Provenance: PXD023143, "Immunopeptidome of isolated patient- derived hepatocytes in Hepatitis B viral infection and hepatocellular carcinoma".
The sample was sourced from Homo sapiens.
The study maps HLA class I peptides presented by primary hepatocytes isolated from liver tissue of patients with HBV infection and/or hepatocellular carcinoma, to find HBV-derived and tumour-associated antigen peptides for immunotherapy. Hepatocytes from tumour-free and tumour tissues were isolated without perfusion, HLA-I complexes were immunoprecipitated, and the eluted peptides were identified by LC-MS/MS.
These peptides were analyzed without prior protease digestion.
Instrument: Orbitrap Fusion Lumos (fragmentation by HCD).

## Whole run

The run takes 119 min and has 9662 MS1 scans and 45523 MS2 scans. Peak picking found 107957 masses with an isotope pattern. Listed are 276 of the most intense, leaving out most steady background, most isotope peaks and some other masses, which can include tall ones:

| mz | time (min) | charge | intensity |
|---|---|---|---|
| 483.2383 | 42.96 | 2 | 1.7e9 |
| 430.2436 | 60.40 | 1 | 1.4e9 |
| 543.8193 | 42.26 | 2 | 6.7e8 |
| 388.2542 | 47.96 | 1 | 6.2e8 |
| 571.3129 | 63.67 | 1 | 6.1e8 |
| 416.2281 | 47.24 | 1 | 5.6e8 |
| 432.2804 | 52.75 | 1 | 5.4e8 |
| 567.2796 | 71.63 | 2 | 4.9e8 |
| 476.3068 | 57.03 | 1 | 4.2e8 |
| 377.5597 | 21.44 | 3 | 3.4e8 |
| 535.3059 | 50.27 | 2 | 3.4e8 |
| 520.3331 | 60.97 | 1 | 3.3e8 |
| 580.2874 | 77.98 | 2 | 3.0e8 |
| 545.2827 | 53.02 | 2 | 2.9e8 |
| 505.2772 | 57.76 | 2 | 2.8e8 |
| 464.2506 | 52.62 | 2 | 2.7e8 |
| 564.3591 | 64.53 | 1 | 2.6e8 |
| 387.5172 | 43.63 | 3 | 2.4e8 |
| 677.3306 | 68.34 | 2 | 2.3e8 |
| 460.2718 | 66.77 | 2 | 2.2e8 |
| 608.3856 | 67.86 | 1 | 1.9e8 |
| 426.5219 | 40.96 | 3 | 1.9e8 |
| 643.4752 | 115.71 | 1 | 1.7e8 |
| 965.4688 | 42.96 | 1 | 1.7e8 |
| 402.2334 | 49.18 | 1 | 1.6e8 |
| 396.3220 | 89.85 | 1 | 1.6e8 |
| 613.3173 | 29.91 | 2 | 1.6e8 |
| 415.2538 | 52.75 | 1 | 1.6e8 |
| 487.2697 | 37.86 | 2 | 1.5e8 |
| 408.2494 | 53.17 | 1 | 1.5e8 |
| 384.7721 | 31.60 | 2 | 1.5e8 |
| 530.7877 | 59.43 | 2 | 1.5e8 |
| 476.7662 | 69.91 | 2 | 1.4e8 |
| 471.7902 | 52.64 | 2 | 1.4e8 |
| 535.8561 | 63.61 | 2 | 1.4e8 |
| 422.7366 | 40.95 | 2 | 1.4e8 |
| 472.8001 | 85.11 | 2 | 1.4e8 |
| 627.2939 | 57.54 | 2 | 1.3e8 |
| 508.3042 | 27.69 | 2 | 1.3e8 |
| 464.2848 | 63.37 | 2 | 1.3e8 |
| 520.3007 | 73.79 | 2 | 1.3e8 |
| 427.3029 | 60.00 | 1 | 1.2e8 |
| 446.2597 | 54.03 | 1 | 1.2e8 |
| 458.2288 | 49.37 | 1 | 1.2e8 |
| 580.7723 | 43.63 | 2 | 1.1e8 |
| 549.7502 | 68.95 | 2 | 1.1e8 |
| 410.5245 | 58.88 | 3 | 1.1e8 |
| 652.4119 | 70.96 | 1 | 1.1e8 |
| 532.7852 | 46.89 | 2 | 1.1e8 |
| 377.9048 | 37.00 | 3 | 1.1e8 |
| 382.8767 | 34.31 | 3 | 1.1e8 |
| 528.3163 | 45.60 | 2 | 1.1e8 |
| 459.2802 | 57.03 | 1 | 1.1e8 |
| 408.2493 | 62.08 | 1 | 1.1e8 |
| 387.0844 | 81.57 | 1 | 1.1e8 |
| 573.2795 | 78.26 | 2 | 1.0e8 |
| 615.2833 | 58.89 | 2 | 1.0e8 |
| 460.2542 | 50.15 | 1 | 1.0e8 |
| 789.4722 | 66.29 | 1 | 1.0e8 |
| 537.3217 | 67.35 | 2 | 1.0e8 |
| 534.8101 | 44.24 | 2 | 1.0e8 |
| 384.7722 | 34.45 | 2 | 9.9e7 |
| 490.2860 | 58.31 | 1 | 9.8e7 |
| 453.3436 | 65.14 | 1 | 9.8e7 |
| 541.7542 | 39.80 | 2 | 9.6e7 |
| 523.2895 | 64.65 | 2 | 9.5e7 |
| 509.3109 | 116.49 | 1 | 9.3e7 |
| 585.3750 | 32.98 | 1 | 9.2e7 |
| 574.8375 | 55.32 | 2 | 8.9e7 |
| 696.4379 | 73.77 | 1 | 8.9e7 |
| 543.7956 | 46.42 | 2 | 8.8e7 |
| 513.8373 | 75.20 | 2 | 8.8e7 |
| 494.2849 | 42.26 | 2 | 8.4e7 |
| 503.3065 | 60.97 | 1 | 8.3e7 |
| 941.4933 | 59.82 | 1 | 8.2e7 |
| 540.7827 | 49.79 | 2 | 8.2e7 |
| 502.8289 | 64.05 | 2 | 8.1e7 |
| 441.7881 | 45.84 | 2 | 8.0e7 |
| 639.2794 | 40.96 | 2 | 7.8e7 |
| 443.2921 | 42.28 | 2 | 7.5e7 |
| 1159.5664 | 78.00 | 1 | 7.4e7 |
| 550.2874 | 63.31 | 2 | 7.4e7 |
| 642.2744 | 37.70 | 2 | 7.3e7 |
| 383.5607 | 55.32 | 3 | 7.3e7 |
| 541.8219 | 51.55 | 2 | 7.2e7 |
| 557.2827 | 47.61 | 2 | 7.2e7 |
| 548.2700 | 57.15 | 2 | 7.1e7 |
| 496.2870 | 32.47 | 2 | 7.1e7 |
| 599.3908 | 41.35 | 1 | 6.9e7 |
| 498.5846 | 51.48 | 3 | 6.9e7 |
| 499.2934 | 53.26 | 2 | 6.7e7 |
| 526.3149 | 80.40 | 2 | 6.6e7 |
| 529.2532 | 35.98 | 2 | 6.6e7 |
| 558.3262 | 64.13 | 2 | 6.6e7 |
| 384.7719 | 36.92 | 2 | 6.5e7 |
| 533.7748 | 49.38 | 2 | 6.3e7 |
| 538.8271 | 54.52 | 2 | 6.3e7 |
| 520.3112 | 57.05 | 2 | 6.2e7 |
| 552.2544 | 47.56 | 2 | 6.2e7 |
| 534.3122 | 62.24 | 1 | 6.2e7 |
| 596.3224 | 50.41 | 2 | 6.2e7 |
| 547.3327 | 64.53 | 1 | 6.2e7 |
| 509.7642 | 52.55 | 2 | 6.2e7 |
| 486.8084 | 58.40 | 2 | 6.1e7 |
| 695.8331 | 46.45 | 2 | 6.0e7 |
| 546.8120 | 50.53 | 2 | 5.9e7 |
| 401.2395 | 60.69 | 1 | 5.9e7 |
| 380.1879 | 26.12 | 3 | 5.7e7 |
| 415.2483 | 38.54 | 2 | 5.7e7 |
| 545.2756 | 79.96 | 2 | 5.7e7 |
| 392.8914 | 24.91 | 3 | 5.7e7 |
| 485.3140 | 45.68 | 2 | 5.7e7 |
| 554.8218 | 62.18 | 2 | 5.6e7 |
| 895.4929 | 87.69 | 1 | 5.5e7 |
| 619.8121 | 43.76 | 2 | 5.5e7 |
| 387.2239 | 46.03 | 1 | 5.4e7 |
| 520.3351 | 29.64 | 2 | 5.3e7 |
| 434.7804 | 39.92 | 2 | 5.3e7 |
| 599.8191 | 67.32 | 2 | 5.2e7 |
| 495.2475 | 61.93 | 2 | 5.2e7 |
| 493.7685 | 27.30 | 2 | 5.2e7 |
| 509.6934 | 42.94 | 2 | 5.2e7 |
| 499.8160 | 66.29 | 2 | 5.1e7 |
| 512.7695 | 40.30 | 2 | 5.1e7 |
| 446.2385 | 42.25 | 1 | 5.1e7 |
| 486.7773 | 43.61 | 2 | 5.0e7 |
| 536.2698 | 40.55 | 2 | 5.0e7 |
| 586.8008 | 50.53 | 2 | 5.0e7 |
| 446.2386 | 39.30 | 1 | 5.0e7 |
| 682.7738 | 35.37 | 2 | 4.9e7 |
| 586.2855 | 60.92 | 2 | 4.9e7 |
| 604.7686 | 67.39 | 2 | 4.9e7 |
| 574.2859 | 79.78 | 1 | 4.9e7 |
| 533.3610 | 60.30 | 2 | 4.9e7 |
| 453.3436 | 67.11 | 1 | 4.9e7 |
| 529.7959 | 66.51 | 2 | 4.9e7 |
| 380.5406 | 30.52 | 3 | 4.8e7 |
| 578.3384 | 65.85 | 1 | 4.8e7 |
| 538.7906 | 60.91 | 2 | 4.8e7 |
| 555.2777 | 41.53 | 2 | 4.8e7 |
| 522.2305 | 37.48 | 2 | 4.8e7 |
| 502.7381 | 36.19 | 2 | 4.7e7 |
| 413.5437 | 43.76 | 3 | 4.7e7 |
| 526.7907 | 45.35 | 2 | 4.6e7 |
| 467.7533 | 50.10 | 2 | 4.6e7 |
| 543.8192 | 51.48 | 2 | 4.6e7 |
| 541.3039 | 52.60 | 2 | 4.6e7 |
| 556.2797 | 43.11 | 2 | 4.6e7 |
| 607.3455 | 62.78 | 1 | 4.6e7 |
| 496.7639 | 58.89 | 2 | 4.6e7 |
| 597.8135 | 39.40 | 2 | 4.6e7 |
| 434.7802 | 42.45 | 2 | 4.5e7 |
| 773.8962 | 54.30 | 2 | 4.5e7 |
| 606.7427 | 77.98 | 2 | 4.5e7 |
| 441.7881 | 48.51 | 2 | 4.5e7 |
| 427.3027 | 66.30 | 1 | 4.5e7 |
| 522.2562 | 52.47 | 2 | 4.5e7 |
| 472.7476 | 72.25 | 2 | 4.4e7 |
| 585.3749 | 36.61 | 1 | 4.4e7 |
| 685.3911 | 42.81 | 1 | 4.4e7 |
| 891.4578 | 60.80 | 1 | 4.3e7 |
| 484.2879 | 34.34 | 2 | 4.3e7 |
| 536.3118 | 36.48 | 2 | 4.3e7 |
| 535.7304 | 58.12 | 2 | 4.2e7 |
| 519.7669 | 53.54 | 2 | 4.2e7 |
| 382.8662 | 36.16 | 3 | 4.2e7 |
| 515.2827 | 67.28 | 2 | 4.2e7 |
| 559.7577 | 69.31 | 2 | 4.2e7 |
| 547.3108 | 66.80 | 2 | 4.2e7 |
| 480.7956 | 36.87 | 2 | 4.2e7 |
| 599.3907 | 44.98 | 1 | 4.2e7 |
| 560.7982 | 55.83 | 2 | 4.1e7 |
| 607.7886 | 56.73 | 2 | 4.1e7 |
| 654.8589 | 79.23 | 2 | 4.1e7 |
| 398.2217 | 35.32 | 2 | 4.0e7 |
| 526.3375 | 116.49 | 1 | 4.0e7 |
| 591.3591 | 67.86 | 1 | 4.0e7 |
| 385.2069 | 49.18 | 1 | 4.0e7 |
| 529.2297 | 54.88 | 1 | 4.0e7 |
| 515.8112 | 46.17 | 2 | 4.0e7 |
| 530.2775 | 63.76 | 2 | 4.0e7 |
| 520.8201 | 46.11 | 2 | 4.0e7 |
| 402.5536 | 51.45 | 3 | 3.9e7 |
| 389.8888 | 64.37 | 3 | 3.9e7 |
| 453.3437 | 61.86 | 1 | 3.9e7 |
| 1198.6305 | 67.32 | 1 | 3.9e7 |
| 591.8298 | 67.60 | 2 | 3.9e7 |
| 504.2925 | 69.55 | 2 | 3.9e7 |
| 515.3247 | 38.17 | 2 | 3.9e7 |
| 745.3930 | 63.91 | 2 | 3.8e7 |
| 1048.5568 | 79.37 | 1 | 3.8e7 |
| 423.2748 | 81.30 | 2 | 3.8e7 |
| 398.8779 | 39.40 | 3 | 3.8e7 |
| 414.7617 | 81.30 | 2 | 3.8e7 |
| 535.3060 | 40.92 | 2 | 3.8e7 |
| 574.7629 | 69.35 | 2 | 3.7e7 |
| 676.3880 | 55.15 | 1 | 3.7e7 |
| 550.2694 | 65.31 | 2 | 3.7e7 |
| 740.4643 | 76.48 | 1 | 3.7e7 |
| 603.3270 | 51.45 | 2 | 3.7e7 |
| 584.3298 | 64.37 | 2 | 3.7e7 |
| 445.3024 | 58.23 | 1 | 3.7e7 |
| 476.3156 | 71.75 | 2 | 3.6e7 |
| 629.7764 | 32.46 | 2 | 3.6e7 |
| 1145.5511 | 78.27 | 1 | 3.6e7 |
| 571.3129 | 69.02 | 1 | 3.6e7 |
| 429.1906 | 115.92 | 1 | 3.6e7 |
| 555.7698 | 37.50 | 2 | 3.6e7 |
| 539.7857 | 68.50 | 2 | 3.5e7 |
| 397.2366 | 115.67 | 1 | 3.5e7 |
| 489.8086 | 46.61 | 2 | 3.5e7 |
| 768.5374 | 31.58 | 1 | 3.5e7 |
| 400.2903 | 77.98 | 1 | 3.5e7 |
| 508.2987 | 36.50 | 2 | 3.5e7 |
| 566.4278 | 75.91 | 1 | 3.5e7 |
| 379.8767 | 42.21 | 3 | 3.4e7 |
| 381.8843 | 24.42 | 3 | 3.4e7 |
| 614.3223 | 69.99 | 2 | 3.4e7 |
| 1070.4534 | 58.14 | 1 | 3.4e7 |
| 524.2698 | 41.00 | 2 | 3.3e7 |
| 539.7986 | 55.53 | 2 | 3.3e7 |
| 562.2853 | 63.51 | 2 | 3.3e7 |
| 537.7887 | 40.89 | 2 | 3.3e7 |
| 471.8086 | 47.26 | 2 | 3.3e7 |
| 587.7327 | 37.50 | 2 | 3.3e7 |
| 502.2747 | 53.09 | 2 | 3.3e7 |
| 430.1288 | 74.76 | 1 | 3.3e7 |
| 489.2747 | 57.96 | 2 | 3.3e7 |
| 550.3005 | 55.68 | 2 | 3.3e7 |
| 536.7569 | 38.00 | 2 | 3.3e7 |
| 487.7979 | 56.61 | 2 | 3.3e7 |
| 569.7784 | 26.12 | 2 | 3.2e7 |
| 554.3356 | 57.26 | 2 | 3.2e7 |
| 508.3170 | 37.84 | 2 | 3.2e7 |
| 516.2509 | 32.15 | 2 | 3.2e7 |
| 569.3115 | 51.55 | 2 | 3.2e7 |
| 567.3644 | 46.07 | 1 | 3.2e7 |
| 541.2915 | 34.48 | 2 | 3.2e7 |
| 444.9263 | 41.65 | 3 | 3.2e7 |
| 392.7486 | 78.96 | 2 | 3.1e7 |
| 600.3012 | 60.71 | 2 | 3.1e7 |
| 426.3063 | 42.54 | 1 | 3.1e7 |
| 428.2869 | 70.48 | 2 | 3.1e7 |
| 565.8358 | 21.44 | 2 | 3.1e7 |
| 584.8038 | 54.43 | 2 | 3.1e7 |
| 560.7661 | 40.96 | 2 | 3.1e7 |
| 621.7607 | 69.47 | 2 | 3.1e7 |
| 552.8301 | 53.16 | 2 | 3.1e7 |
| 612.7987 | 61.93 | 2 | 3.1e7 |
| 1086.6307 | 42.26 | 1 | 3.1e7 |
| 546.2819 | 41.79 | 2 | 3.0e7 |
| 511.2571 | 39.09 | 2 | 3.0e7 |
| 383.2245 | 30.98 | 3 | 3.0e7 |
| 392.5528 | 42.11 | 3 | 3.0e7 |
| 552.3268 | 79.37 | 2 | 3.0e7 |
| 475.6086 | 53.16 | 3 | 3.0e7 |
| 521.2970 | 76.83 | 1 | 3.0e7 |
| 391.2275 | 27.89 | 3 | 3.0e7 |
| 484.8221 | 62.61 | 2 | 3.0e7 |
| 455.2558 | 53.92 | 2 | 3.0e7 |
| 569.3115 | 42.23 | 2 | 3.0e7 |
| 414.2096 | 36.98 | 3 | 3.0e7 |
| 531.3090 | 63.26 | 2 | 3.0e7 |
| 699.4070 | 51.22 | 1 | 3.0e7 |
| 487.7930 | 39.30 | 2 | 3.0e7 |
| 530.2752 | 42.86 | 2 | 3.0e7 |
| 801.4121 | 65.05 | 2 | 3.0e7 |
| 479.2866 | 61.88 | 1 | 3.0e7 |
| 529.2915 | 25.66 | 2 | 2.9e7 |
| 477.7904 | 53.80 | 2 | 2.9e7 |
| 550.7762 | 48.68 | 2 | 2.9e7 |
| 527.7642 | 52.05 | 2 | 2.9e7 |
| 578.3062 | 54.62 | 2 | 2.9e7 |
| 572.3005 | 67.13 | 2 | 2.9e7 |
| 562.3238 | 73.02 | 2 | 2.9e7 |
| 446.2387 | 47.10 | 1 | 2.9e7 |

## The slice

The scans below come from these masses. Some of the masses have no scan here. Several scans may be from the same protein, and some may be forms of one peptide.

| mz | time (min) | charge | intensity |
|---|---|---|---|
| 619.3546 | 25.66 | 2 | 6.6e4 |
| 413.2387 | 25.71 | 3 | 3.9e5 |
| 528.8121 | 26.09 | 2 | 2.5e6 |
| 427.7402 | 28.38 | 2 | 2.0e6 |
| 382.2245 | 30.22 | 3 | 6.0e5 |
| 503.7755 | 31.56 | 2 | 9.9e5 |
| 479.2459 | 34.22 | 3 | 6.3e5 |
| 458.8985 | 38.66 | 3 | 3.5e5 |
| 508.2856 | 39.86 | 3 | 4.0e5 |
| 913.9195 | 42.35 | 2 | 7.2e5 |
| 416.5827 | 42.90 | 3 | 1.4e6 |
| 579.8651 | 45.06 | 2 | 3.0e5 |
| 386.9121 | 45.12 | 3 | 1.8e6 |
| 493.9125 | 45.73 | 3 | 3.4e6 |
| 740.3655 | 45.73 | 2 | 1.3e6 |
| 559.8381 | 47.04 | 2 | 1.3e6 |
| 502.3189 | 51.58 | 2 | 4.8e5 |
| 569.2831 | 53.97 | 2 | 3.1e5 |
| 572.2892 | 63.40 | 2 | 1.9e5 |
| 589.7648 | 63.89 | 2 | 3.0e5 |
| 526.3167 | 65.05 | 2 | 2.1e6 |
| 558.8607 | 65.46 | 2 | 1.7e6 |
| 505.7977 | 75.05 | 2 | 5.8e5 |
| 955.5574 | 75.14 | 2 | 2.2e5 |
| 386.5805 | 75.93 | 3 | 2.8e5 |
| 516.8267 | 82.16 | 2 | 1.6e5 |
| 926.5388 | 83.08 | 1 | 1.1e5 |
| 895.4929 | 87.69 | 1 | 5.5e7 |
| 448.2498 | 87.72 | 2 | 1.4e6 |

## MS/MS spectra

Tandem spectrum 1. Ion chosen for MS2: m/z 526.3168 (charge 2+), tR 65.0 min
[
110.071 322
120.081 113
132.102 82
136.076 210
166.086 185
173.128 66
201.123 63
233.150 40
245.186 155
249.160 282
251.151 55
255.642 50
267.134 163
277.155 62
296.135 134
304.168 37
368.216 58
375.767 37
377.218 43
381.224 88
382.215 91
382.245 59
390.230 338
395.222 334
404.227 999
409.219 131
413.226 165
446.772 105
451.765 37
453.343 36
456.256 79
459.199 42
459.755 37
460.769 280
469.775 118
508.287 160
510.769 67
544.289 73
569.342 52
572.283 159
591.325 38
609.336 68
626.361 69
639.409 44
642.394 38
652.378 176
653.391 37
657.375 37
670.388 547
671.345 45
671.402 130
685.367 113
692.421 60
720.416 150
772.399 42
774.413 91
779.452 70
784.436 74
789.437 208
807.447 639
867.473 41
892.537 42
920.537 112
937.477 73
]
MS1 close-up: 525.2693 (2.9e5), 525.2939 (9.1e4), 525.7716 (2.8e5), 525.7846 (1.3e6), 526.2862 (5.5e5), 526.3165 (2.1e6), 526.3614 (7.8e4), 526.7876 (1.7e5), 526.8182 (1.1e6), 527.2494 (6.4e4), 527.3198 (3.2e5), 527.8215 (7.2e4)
Suggested sequence: IRADLTHLL
How sure: 99%
Fragment assignments:
mz,ion
132.102,y1
245.186,y2
382.245,y3
469.775,y8++
456.256,b4
569.342,b5
670.388,b6
807.447,b7
404.227,b7++
920.537,b8
460.769,b8++
652.378,b6-H2O
789.437,b7-H2O
395.222,b7-H2O++
451.765,b8-H2O++
642.394,a6
779.452,a7
892.537,a8
251.151,int(HL)
110.071,immonium H

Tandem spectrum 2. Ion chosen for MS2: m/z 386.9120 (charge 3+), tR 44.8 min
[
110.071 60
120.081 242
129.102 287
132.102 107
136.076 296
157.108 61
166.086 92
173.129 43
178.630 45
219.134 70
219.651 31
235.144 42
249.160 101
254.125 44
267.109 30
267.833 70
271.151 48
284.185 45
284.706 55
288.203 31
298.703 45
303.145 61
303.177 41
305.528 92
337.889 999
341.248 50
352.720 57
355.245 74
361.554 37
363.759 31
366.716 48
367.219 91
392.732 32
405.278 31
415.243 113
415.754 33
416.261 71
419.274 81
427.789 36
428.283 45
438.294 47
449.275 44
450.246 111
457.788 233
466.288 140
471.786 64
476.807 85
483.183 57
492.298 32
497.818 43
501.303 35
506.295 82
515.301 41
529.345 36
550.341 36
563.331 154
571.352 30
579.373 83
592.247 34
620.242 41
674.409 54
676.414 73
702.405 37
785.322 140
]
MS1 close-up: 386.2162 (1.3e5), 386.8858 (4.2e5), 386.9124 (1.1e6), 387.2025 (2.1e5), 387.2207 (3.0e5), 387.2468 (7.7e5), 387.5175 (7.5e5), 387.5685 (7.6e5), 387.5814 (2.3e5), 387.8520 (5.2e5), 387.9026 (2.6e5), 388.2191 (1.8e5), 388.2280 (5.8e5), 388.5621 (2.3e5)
Suggested sequence: RRAVLLQRF
How sure: 99%
Fragment assignments:
mz,ion
166.086,y1
450.246,y3
563.331,y4
676.414,y5
157.108,b2++
298.703,b5++
355.245,b6++
419.274,b7++
367.219,b3-NH3
466.288,b4-NH3
579.373,b5-NH3
120.081,immonium F

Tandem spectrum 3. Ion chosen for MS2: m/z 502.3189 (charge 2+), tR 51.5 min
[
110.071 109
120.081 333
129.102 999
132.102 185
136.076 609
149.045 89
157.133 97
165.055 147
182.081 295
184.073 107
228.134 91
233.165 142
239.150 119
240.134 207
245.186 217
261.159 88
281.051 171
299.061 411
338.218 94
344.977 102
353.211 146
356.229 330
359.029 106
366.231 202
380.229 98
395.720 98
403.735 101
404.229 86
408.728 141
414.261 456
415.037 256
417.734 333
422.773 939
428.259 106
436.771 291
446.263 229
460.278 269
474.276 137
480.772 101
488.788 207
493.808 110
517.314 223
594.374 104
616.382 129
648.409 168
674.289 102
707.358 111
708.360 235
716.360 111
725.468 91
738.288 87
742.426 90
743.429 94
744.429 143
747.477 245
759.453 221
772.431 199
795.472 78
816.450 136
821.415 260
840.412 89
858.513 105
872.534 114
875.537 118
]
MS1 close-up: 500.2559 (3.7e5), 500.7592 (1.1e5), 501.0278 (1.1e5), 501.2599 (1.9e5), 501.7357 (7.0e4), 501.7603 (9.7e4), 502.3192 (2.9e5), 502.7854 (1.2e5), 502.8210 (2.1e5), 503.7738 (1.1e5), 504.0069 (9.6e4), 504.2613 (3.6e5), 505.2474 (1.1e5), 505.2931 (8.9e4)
Suggested sequence: KQVKQFLL
How sure: 99%
Fragment assignments:
mz,ion
132.102,y1
245.186,y2
648.409,y5
747.477,y6
875.537,y7
356.229,b3
759.453,b6
380.229,b6++
872.534,b7
436.771,b7++
858.513,y7-NH3
239.150,b2-H2O
240.134,b2-NH3
338.218,b3-H2O
594.374,b5-H2O
742.426,b6-NH3
428.259,b7-NH3++
493.808,precursor-NH3++
404.229,int(KQF)
517.314,int(KQFL)
120.081,immonium F

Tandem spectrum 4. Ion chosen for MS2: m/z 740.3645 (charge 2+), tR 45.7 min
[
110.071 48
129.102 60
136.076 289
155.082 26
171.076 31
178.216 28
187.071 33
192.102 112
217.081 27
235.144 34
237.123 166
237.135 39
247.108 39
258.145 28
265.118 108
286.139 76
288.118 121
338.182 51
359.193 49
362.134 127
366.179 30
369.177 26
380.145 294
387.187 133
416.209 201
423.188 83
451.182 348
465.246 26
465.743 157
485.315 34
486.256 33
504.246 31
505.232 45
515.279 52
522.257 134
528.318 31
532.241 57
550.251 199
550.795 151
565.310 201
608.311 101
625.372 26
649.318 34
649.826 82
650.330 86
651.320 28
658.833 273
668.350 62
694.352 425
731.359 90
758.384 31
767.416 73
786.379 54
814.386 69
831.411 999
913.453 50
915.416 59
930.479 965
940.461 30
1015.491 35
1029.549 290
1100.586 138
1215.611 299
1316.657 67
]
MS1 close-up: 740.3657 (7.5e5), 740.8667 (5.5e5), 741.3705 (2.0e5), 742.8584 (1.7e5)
Suggested sequence: YTDAVVHEVQRY
How sure: 99%
Fragment assignments:
mz,ion
338.182,y2
565.310,y4
694.352,y5
831.411,y6
416.209,y6++
930.479,y7
465.743,y7++
1029.549,y8
515.279,y8++
1100.586,y9
550.795,y9++
1215.611,y10
608.311,y10++
1316.657,y11
658.833,y11++
265.118,b2
380.145,b3
451.182,b4
550.251,b5
649.318,b6
786.379,b7
915.416,b8
649.826,b11++
814.386,y6-NH3
913.453,y7-NH3
247.108,b2-H2O
362.134,b3-H2O
532.241,b5-H2O
237.123,a2
423.188,a4
522.257,a5
758.384,a7
731.359,precursor-H2O++
187.071,int(DA)
217.081,int(TD)
237.135,int(VH)
286.139,int(DAV)
288.118,int(TDA)
366.179,int(VHE)
387.187,int(TDAV)
465.246,int(VVHE)
110.071,immonium H
136.076,immonium Y
650.330,b11++ isotope

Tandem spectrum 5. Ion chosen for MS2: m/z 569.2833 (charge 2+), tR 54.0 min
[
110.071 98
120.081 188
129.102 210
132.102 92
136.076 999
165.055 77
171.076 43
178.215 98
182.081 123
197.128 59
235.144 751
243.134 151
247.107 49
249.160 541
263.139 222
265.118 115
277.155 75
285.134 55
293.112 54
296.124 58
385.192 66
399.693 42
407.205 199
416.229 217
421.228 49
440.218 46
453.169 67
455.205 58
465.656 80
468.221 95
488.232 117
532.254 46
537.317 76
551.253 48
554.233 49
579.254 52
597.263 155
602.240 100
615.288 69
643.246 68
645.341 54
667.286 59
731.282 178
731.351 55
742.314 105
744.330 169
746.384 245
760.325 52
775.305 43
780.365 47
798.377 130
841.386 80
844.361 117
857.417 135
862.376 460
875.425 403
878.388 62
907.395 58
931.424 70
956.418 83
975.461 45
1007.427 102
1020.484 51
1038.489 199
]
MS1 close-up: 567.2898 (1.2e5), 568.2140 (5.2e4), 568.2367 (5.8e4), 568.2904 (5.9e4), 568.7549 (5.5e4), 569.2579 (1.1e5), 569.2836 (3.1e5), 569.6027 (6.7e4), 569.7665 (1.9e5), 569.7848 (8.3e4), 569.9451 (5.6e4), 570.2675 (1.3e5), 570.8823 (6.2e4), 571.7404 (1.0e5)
Suggested sequence: VYETTQHFI
How sure: 99%
Fragment assignments:
mz,ion
132.102,y1
416.229,y3
645.341,y5
746.384,y6
875.425,y7
1038.489,y8
263.139,b2
857.417,y7-H2O
1020.484,y8-H2O
841.386,b7-H2O
235.144,a2
265.118,int(YE-CO)
285.134,int(HF)
293.112,int(YE)
468.221,int(TTQH)
110.071,immonium H
120.081,immonium F
136.076,immonium Y

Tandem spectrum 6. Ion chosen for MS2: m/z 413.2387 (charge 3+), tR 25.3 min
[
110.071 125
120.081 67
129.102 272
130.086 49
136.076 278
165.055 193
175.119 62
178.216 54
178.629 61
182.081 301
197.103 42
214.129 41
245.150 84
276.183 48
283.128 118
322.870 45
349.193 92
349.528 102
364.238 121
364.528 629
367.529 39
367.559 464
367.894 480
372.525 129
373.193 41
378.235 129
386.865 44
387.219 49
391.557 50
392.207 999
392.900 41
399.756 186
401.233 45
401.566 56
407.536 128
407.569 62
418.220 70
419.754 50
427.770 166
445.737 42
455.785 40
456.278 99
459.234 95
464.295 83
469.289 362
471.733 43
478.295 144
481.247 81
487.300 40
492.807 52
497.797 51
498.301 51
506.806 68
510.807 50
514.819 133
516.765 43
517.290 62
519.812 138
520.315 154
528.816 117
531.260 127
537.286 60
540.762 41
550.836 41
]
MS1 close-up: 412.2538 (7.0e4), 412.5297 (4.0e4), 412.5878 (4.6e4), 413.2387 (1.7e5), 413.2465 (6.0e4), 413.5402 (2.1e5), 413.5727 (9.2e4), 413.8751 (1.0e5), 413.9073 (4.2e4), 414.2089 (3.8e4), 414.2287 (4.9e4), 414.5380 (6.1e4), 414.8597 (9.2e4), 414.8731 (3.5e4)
Suggested sequence: RRLKGSGVTTY
How sure: 90%
Fragment assignments:
mz,ion
182.081,y1
283.128,y2
378.235,b7++
427.770,b8++
478.295,b9++
528.816,b10++
469.289,b9-H2O++
519.812,b10-H2O++
136.076,immonium Y
520.315,b10-H2O++ isotope

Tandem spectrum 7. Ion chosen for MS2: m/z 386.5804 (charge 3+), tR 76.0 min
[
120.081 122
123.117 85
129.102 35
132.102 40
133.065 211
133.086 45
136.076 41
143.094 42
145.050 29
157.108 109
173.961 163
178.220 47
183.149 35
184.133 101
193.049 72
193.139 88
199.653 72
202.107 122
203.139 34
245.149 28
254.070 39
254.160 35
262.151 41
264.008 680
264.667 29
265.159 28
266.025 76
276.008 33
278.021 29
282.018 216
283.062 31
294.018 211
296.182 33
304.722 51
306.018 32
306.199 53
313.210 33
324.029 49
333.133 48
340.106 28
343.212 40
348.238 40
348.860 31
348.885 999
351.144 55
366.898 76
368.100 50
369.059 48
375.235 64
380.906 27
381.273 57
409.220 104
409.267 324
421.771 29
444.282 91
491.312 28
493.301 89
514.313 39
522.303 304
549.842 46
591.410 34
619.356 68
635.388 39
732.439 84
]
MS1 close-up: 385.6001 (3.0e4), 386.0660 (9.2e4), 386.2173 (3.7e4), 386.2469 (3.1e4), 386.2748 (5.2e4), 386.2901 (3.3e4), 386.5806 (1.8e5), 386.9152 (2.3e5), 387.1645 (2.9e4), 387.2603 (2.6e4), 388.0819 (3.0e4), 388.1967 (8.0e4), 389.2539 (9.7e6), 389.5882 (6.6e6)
Suggested sequence: RRLPIFSRL
How sure: 99%
Fragment assignments:
mz,ion
132.102,y1
375.235,y3
522.303,y4
635.388,y5
732.439,y6
313.210,b2
157.108,b2++
296.182,b2-NH3
409.267,b3-NH3
380.906,precursor-NH3+++
120.081,immonium F

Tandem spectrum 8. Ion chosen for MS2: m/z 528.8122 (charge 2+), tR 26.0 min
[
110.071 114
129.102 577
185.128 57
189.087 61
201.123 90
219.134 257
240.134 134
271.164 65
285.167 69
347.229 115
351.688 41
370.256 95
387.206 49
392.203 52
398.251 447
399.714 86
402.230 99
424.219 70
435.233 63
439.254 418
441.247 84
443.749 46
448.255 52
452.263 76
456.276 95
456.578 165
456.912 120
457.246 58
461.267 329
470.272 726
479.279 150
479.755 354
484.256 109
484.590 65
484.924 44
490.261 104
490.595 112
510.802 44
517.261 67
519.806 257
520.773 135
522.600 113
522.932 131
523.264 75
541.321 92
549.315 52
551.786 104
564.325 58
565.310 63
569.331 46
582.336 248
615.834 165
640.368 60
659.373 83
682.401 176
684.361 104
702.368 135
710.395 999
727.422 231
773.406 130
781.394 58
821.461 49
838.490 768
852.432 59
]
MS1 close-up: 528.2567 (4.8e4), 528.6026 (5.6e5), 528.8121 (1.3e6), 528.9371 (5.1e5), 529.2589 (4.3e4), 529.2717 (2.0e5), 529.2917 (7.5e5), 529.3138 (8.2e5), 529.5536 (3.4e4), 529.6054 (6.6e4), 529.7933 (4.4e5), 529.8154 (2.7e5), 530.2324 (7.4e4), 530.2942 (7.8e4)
Suggested sequence: RQLPSQKTV
How sure: 99%
Fragment assignments:
mz,ion
219.134,y2
347.229,y3
659.373,y6
285.167,b2
398.251,b3
582.336,b5
710.395,b6
838.490,b7
470.272,b8++
201.123,y2-H2O
564.325,b5-H2O
565.310,b5-NH3
821.461,b7-NH3
461.267,b8-H2O++
370.256,a3
682.401,a6
519.806,precursor-H2O++
441.247,int(PSQK)

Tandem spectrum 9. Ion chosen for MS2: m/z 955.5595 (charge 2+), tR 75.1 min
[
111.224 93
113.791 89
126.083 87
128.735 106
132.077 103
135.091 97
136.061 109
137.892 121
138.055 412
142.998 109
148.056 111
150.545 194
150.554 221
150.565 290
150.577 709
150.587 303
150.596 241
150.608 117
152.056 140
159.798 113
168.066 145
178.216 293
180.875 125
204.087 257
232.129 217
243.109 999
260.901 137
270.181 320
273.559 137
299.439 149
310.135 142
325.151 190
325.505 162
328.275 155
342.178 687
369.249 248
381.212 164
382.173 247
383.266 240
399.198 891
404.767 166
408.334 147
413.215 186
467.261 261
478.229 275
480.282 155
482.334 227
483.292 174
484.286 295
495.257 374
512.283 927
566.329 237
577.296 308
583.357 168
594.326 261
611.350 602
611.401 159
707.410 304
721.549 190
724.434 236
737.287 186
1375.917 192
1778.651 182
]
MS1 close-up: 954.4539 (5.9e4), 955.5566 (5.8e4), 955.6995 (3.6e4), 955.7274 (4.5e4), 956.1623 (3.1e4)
Suggested sequence: not identified
Part of the spectrum fits: NQVGIVLNV, 1+, precursor 955.56. Ions: y2 232.129, b2 243.109, b3 342.178, b4 399.198, b5 512.283, b6 611.350, b7 724.434

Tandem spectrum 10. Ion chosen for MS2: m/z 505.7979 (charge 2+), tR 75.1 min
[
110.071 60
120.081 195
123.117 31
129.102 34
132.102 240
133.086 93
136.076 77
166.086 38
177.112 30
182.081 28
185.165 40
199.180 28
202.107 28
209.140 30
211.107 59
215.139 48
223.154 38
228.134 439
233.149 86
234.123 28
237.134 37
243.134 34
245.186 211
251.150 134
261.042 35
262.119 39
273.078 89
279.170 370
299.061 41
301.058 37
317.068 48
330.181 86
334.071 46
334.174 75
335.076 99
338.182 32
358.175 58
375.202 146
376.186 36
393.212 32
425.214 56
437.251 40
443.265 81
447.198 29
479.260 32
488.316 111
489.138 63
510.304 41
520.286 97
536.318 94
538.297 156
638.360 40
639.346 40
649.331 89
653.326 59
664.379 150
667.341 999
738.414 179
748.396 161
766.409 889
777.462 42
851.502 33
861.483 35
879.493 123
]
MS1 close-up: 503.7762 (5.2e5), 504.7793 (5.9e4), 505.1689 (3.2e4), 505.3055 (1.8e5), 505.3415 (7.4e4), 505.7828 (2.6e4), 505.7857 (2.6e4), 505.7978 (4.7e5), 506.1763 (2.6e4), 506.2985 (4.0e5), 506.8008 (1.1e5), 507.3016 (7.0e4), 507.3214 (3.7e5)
Suggested sequence: HLSSIEVLI
How sure: 99%
Fragment assignments:
mz,ion
132.102,y1
245.186,y2
251.150,b2
338.182,b3
425.214,b4
538.297,b5
667.341,b6
334.174,b6++
766.409,b7
879.493,b8
520.286,b5-H2O
649.331,b6-H2O
748.396,b7-H2O
861.483,b8-H2O
223.154,a2
510.304,a5
639.346,a6
738.414,a7
851.502,a8
215.139,int(IE-CO)
243.134,int(IE)
110.071,immonium H

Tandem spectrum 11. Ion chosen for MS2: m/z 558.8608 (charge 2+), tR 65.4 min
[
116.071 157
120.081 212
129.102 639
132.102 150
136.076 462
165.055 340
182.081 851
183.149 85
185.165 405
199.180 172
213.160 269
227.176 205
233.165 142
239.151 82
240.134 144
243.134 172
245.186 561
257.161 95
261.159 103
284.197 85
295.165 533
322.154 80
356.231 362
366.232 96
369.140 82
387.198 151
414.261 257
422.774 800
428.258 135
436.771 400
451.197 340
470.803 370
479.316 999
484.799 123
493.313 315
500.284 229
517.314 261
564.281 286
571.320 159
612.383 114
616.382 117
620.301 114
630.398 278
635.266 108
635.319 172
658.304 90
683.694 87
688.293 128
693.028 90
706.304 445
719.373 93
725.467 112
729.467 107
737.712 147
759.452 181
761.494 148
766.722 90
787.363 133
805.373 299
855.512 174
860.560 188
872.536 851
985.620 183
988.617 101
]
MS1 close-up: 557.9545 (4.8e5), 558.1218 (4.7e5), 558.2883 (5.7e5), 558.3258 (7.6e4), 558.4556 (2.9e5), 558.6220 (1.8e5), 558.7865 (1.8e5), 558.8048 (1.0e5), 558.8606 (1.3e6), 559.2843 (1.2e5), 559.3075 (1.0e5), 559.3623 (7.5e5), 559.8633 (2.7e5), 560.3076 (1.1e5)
Compared with scan 3, this peptide measures about 113.08 Da heavier. Shared peaks include that scan's b3, b6, b7, b7++, y1 and y2. Shifted by that mass: that scan's y5 to 761.494 (y6 here), y6 to 860.560 (y7 here), y7 to 988.617 (y8 here).
Suggested sequence: KQVKQFLLL
How sure: 99%
Fragment assignments:
mz,ion
132.102,y1
245.186,y2
761.494,y6
860.560,y7
988.617,y8
257.161,b2
356.231,b3
612.383,b5
759.452,b6
872.536,b7
436.771,b7++
985.620,b8
493.313,b8++
227.176,y2-H2O
239.151,b2-H2O
240.134,b2-NH3
855.512,b7-NH3
428.258,b7-NH3++
484.799,b8-NH3++
517.314,int(KQFL)
120.081,immonium F

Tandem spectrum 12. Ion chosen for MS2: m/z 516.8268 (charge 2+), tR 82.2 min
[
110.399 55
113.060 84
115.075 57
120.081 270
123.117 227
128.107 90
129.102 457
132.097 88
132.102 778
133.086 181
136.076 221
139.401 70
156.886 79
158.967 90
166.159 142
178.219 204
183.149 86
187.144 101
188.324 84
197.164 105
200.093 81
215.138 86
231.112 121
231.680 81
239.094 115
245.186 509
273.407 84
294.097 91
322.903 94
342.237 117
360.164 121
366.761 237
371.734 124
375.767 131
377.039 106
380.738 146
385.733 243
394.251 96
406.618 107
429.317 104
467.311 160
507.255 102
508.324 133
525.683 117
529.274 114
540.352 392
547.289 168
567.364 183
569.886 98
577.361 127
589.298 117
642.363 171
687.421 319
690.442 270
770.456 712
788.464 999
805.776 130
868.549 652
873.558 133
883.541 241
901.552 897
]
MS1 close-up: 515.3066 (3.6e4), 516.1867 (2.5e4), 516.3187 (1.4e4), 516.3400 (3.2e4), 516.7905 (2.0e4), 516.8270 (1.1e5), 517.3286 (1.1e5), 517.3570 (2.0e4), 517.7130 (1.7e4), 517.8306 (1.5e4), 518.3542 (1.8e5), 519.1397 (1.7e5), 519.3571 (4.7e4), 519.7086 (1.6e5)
Suggested sequence: KLLGQFTLI
How sure: 98%
Fragment assignments:
mz,ion
132.102,y1
245.186,y2
540.352,b5
687.421,b6
788.464,b7
901.552,b8
770.456,b7-H2O
385.733,b7-H2O++
883.541,b8-H2O
873.558,a8
187.144,int(TL-CO)
215.138,int(TL)
120.081,immonium F

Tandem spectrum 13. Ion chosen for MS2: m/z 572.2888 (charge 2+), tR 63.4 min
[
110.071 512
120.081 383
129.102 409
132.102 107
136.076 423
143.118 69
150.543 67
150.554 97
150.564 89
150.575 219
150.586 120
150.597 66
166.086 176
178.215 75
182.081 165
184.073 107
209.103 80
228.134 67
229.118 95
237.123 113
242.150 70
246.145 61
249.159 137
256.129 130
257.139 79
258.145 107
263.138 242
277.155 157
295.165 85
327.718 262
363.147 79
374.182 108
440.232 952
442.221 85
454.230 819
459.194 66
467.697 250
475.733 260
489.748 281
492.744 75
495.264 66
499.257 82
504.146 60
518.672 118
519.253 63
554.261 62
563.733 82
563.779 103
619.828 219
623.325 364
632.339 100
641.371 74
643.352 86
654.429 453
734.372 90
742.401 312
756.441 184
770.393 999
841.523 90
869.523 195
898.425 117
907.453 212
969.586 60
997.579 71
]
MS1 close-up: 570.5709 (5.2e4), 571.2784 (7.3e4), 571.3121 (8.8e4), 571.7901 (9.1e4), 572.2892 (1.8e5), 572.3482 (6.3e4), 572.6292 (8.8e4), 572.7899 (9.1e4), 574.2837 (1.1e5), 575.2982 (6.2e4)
Suggested sequence: [Gln->pyro-Glu]-QRNLQFHAF
How sure: 99%
Fragment assignments:
mz,ion
166.086,y1
237.123,y2
374.182,y3
495.264,b4
623.325,b5
770.393,b6
907.453,b7
454.230,b7++
489.748,b8++
742.401,a6
563.779,precursor-NH3++
110.071,immonium H
120.081,immonium F

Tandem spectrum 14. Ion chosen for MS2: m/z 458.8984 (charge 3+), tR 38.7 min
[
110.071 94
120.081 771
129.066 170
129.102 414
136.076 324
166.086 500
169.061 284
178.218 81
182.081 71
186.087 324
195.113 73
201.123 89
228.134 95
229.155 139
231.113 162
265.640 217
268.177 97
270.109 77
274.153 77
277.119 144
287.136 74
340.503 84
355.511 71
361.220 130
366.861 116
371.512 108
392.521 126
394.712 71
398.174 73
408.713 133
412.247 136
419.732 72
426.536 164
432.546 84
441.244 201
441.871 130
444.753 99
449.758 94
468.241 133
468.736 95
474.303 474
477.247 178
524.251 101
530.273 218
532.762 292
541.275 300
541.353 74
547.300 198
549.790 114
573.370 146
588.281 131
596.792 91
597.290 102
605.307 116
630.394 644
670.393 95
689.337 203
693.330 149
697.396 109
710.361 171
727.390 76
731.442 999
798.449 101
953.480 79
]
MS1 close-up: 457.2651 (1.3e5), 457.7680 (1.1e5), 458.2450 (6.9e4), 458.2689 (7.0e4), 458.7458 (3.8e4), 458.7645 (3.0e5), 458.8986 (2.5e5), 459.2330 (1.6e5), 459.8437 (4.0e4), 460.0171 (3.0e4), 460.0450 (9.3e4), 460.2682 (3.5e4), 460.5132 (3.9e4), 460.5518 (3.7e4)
Suggested sequence: KRFDYKDQQF
How sure: 99%
Fragment assignments:
mz,ion
166.086,y1
547.300,b4
274.153,b4++
710.361,b5
419.732,b6++
953.480,b7
477.247,b7++
541.275,b8++
605.307,b9++
277.119,y2-NH3
268.177,b2-NH3
530.273,b4-NH3
265.640,b4-NH3++
693.330,b5-NH3
468.241,b7-H2O++
468.736,b7-NH3++
532.762,b8-NH3++
596.792,b9-NH3++
120.081,immonium F
136.076,immonium Y
597.290,b9-NH3++ isotope
Probable second peptide in the scan: GQTGVIRSV, 2+, precursor 458.76. Ions: b2 186.087, b3 287.136, y3 361.220, y4 474.303, y5 573.370, y6 630.394, y7 731.442

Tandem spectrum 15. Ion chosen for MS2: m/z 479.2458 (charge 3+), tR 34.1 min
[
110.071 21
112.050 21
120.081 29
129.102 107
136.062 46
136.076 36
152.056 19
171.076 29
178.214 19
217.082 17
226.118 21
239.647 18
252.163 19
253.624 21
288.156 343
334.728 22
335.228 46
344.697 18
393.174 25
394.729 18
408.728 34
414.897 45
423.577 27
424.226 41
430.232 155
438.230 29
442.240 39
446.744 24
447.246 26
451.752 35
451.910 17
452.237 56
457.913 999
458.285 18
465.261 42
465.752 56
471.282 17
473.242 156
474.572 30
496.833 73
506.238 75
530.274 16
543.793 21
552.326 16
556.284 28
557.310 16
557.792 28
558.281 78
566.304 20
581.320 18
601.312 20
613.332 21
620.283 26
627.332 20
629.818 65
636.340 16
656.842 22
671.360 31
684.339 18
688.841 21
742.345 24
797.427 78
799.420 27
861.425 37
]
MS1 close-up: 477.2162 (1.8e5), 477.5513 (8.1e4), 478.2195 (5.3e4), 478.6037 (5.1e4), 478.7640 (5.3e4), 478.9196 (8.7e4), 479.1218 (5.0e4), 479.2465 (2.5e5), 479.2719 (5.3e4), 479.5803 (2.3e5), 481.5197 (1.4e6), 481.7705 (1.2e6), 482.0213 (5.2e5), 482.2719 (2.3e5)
Suggested sequence: RRFDLQNPSRM[Oxidation]
How sure: 99%
Fragment assignments:
mz,ion
506.238,y4
253.624,y4++
620.283,y5
861.425,y7
288.156,b4++
344.697,b5++
408.728,b6++
465.752,b7++
557.792,b9++
442.240,y4-CH4SO
556.284,y5-CH4SO
684.339,y6-CH4SO
797.427,y7-CH4SO
558.281,b4-NH3
671.360,b5-NH3
799.420,b6-NH3
627.332,b10-NH3++
457.913,precursor-CH4SO+++
473.242,precursor-H2O+++
120.081,immonium F

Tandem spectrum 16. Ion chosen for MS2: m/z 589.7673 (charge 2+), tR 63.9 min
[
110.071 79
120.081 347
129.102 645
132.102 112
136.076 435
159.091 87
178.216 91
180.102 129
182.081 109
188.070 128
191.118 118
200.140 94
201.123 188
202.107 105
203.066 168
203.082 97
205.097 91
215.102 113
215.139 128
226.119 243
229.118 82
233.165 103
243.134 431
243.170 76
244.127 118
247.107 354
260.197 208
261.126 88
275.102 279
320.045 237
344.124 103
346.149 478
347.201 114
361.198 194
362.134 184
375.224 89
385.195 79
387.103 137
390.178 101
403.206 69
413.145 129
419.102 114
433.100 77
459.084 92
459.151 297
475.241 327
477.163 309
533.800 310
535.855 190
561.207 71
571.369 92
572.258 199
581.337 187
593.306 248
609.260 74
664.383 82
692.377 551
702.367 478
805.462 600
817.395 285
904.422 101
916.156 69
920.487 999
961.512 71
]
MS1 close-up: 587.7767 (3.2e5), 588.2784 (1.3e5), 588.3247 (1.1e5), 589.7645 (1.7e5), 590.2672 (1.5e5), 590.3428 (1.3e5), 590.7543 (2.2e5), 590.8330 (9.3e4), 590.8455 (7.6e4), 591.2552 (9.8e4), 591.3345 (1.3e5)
Suggested sequence: [Gln->pyro-Glu]-QYSDINNRW
How sure: 99%
Fragment assignments:
mz,ion
205.097,y1
361.198,y2
475.241,y3
702.367,y5
817.395,y6
904.422,y7
275.102,b2
362.134,b3
477.163,b4
572.258,y4-NH3
344.124,b3-H2O
459.151,b4-H2O
247.107,a2
385.195,int(NNR)
136.076,immonium Y
159.091,immonium W

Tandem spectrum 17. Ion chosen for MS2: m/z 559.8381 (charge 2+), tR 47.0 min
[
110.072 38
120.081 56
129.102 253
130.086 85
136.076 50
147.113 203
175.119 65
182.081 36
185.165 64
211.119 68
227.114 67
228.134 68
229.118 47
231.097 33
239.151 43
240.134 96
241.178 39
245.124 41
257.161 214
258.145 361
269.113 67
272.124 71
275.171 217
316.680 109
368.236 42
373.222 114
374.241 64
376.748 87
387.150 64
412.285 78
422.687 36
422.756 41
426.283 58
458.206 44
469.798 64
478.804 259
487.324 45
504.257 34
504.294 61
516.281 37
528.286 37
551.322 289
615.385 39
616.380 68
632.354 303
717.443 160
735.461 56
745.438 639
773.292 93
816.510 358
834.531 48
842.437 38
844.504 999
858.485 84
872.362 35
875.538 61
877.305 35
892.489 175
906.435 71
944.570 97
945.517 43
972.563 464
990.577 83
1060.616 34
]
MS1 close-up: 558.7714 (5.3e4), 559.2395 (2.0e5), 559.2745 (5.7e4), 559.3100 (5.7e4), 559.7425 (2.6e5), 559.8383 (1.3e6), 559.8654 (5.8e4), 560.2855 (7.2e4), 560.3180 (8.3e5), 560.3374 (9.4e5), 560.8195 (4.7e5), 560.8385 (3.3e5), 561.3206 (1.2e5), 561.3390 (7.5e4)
Suggested sequence: SRFIQLVQK
How sure: 99%
Fragment assignments:
mz,ion
147.113,y1
275.171,y2
374.241,y3
487.324,y4
615.385,y5
875.538,y7
504.294,b4
632.354,b5
316.680,b5++
745.438,b6
373.222,b6++
844.504,b7
422.756,b7++
972.563,b8
129.102,y1-H2O
130.086,y1-NH3
257.161,y2-H2O
258.145,y2-NH3
227.114,b2-NH3
717.443,a6
816.510,a7
944.570,a8
551.322,precursor-NH3++
228.134,int(VQ)
120.081,immonium F

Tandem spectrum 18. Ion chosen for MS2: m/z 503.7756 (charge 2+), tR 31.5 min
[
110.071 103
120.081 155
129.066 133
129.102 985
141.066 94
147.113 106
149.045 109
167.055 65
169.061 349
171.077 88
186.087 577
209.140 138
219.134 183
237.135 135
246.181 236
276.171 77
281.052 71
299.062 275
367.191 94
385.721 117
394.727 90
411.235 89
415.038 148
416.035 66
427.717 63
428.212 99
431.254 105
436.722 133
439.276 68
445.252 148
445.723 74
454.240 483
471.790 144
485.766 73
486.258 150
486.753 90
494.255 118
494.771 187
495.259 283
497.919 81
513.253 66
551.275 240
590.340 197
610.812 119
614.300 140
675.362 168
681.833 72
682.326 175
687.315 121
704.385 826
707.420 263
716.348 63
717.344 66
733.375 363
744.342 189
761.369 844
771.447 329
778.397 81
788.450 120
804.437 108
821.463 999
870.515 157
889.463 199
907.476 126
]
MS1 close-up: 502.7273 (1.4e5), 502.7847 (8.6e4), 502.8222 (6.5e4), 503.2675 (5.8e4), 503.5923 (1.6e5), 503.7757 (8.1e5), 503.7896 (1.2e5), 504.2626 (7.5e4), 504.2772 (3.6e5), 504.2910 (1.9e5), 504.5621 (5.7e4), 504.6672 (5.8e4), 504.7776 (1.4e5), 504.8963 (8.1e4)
Suggested sequence: GQNGRTFKV
How sure: 99%
Fragment assignments:
mz,ion
246.181,y2
707.420,y6
821.463,y7
411.235,y7++
186.087,b2
513.253,b5
614.300,b6
761.369,b7
889.463,b8
804.437,y7-NH3
169.061,b2-NH3
744.342,b7-NH3
436.722,b8-NH3++
733.375,a7
494.771,precursor-H2O++
495.259,precursor-NH3++
120.081,immonium F

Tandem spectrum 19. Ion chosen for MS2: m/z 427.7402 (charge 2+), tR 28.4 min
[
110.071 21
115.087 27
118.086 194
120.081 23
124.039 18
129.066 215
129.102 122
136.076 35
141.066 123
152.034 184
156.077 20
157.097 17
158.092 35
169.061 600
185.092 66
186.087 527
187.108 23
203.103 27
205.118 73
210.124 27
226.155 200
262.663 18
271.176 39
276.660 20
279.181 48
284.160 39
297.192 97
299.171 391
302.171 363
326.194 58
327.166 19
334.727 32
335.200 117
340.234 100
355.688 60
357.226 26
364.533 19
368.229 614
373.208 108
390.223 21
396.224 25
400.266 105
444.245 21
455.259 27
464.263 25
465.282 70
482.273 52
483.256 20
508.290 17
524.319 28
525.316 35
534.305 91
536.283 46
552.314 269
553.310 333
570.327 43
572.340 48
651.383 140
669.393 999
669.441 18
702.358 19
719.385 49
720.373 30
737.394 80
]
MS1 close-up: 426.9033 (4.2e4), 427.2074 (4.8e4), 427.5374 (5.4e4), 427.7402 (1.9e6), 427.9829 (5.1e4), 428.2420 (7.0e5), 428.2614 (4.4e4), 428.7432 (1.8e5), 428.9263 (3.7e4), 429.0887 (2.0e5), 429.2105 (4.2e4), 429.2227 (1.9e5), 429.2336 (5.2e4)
Suggested sequence: GQPKAAPSV
How sure: 99%
Fragment assignments:
mz,ion
118.086,y1
205.118,y2
302.171,y3
373.208,y4
444.245,y5
572.340,y6
669.393,y7
335.200,y7++
186.087,b2
482.273,b5
553.310,b6
737.394,b8
187.108,y2-H2O
284.160,y3-H2O
651.383,y7-H2O
326.194,y7-H2O++
390.223,y8-H2O++
169.061,b2-NH3
464.263,b5-H2O
536.283,b6-NH3
719.385,b8-H2O
720.373,b8-NH3
158.092,a2
525.316,a6
157.097,int(PS-CO)
185.092,int(PS)
226.155,int(PK)
271.176,int(KAA)
297.192,int(PKA)
327.166,int(AAPS)
368.229,int(PKAA)
465.282,int(PKAAP)
552.314,int(PKAAPS)

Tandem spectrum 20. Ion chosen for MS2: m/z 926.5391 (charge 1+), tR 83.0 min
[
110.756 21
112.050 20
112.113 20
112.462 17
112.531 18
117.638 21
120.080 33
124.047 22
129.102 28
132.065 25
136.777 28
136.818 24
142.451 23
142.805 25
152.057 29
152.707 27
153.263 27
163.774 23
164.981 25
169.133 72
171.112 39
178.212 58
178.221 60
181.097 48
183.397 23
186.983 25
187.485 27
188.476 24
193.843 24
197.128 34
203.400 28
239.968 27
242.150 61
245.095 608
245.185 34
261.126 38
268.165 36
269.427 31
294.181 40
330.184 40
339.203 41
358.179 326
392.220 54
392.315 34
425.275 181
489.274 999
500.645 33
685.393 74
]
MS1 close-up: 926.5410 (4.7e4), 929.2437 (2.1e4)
Suggested sequence: GLAPVPM[Oxidation]II
How sure: 99%
Fragment assignments:
mz,ion
245.185,y2
392.220,y3
489.274,y4
685.393,y6
171.112,b2
242.150,b3
339.203,b4
425.275,y4-CH4SO
268.165,int(APV)
294.181,int(PVP)
358.179,int(PM[Oxidation]I)

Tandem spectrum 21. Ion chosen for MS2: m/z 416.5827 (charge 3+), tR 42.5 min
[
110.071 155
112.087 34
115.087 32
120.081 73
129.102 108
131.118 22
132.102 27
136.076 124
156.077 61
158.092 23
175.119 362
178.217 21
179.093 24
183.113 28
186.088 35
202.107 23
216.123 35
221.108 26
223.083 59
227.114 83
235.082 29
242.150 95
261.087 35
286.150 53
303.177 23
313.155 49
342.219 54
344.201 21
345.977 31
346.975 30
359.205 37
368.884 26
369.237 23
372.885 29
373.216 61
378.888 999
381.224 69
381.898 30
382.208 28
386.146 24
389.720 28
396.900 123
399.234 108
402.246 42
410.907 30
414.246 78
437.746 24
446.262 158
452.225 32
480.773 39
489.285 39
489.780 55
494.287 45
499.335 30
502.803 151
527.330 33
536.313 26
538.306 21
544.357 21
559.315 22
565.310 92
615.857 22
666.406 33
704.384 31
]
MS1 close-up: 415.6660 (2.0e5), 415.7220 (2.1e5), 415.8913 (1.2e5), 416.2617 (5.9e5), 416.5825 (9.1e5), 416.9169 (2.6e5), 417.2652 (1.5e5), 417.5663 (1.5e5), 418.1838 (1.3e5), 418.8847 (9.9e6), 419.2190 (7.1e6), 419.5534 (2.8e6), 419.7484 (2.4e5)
Suggested sequence: SRLGLRYNRL
How sure: 99%
Fragment assignments:
mz,ion
132.102,y1
402.246,y3
565.310,y4
446.262,y7++
502.803,y8++
414.246,b4
527.330,b5
342.219,b6++
480.773,b8++
704.384,y5-NH3
437.746,y7-NH3++
494.287,y8-NH3++
227.114,b2-NH3
666.406,b6-NH3
499.335,a5
410.907,precursor-NH3+++
112.087,immonium R-NH3
136.076,immonium Y

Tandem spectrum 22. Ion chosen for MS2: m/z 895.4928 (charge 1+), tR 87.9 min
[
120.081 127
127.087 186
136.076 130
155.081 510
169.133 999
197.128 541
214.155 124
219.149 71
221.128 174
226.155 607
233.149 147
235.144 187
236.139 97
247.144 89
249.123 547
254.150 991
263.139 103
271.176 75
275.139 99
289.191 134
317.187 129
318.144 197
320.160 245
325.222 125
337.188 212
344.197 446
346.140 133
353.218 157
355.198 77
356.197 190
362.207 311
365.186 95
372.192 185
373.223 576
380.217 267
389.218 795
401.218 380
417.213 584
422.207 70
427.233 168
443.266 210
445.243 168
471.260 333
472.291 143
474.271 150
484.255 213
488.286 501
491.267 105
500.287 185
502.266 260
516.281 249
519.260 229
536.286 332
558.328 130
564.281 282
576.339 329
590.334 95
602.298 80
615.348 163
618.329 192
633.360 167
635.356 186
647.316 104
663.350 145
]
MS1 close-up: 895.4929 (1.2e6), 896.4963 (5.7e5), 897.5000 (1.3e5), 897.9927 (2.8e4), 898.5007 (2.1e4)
Suggested sequence: VYGPVFTL
How sure: 99%
Fragment assignments:
mz,ion
233.149,y2
380.217,y3
576.339,y5
633.360,y6
263.139,b2
320.160,b3
417.213,b4
516.281,b5
663.350,b6
362.207,y3-H2O
558.328,y5-H2O
615.348,y6-H2O
235.144,a2
389.218,a4
488.286,a5
635.356,a6
120.081,immonium F
136.076,immonium Y

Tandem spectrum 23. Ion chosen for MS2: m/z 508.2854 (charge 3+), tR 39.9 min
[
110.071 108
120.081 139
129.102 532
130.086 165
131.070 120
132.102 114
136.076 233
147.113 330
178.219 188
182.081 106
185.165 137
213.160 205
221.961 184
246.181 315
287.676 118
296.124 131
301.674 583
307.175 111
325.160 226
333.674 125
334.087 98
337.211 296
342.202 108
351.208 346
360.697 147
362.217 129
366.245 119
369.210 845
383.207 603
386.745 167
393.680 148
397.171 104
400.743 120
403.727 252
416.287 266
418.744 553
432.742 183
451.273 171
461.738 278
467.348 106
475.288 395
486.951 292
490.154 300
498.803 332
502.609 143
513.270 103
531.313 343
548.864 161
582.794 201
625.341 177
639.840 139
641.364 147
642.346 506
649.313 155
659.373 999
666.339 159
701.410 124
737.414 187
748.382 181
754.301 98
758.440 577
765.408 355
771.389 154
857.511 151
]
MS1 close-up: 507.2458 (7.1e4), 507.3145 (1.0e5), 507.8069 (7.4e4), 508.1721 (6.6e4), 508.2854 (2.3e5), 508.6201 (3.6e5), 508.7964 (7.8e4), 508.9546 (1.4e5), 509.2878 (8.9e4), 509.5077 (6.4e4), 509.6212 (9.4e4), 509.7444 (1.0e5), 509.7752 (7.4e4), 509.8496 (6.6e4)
Suggested sequence: KRFSM[Oxidation]VVQDGIVK
How sure: 99%
Fragment assignments:
mz,ion
147.113,y1
246.181,y2
416.287,y4
531.313,y5
659.373,y6
758.440,y7
857.511,y8
666.339,b5
333.674,b5++
765.408,b6
383.207,b6++
432.742,b7++
582.794,b10++
129.102,y1-H2O
130.086,y1-NH3
641.364,y6-H2O
642.346,y6-NH3
649.313,b5-NH3
325.160,b5-NH3++
701.410,b6-CH4SO
748.382,b6-NH3
737.414,a6
486.951,precursor-CH4SO+++
502.609,precursor-NH3+++
185.165,int(IV-CO)
213.160,int(IV)
120.081,immonium F

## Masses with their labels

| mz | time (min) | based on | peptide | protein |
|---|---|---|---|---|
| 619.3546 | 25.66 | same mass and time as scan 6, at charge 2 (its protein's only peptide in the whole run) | RRLKGSGVTTY | RDH11 (rests on one peptide) |
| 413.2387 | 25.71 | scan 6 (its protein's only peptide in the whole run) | RRLKGSGVTTY | RDH11 (rests on one peptide) |
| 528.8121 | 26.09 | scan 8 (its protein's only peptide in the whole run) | RQLPSQKTV | TOX4 (rests on one peptide) |
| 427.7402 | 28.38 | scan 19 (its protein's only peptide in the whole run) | GQPKAAPSV | IGLC2 (or a close relative) (rests on one peptide) |
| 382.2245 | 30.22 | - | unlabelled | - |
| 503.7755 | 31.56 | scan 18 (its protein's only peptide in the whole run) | GQNGRTFKV | TNK1 (rests on one peptide) |
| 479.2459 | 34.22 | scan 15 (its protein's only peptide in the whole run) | RRFDLQNPSRM[Oxidation] | SMARCC1 (rests on one peptide) |
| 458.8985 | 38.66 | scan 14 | KRFDYKDQQF | CYP2C9 (or a close relative) |
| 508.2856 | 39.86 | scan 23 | KRFSM[Oxidation]VVQDGIVK | PRDX5 |
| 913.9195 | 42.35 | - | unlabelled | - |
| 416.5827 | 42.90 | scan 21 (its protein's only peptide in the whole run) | SRLGLRYNRL | SHOC2 (rests on one peptide) |
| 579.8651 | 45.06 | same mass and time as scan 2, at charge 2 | RRAVLLQRF | HECTD3 |
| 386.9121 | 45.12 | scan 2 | RRAVLLQRF | HECTD3 |
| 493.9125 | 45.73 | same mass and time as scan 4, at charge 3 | YTDAVVHEVQRY | CYP2C9 (or a close relative) |
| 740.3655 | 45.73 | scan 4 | YTDAVVHEVQRY | CYP2C9 (or a close relative) |
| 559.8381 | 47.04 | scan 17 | SRFIQLVQK | HECTD3 |
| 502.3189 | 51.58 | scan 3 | KQVKQFLL | HECTD3 |
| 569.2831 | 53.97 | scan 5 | VYETTQHFI | LMAN1 |
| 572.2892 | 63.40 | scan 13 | [Gln->pyro-Glu]-QRNLQFHAF | TLR1 (or a close relative) |
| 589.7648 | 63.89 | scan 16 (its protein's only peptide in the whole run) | [Gln->pyro-Glu]-QYSDINNRW | SPTBN2 (rests on one peptide) |
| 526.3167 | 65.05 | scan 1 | IRADLTHLL | XPO4 |
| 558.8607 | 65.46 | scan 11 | KQVKQFLLL | HECTD3 |
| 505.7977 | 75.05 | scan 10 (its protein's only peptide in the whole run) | HLSSIEVLI | DDX27 (rests on one peptide) |
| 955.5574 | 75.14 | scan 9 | unlabelled | - |
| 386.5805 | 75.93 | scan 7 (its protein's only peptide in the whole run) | RRLPIFSRL | ZFP36L1 (or a close relative) (rests on one peptide) |
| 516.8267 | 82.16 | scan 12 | KLLGQFTLI | HSPA9 |
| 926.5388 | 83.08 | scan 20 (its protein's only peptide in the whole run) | GLAPVPM[Oxidation]II | UROD (rests on one peptide) |
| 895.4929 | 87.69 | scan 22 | VYGPVFTL | CYP2C9 |
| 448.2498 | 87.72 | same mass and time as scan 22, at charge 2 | VYGPVFTL | CYP2C9 |

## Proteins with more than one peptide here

- Scans 2, 3, 11 and 17: 4 peptides of E3 ubiquitin-protein ligase HECTD3 (HECTD3, Q5T447). These scans cover residues 406-414, 440-448 and 697-705 of its 861 residues.
- Scans 4, 14 and 22: 3 peptides of Cytochrome P450 2C9 (CYP2C9, P11712). These scans cover residues 60-67, 185-194 and 347-358 of its 490 residues. 2 of the peptides could also come from a close relative.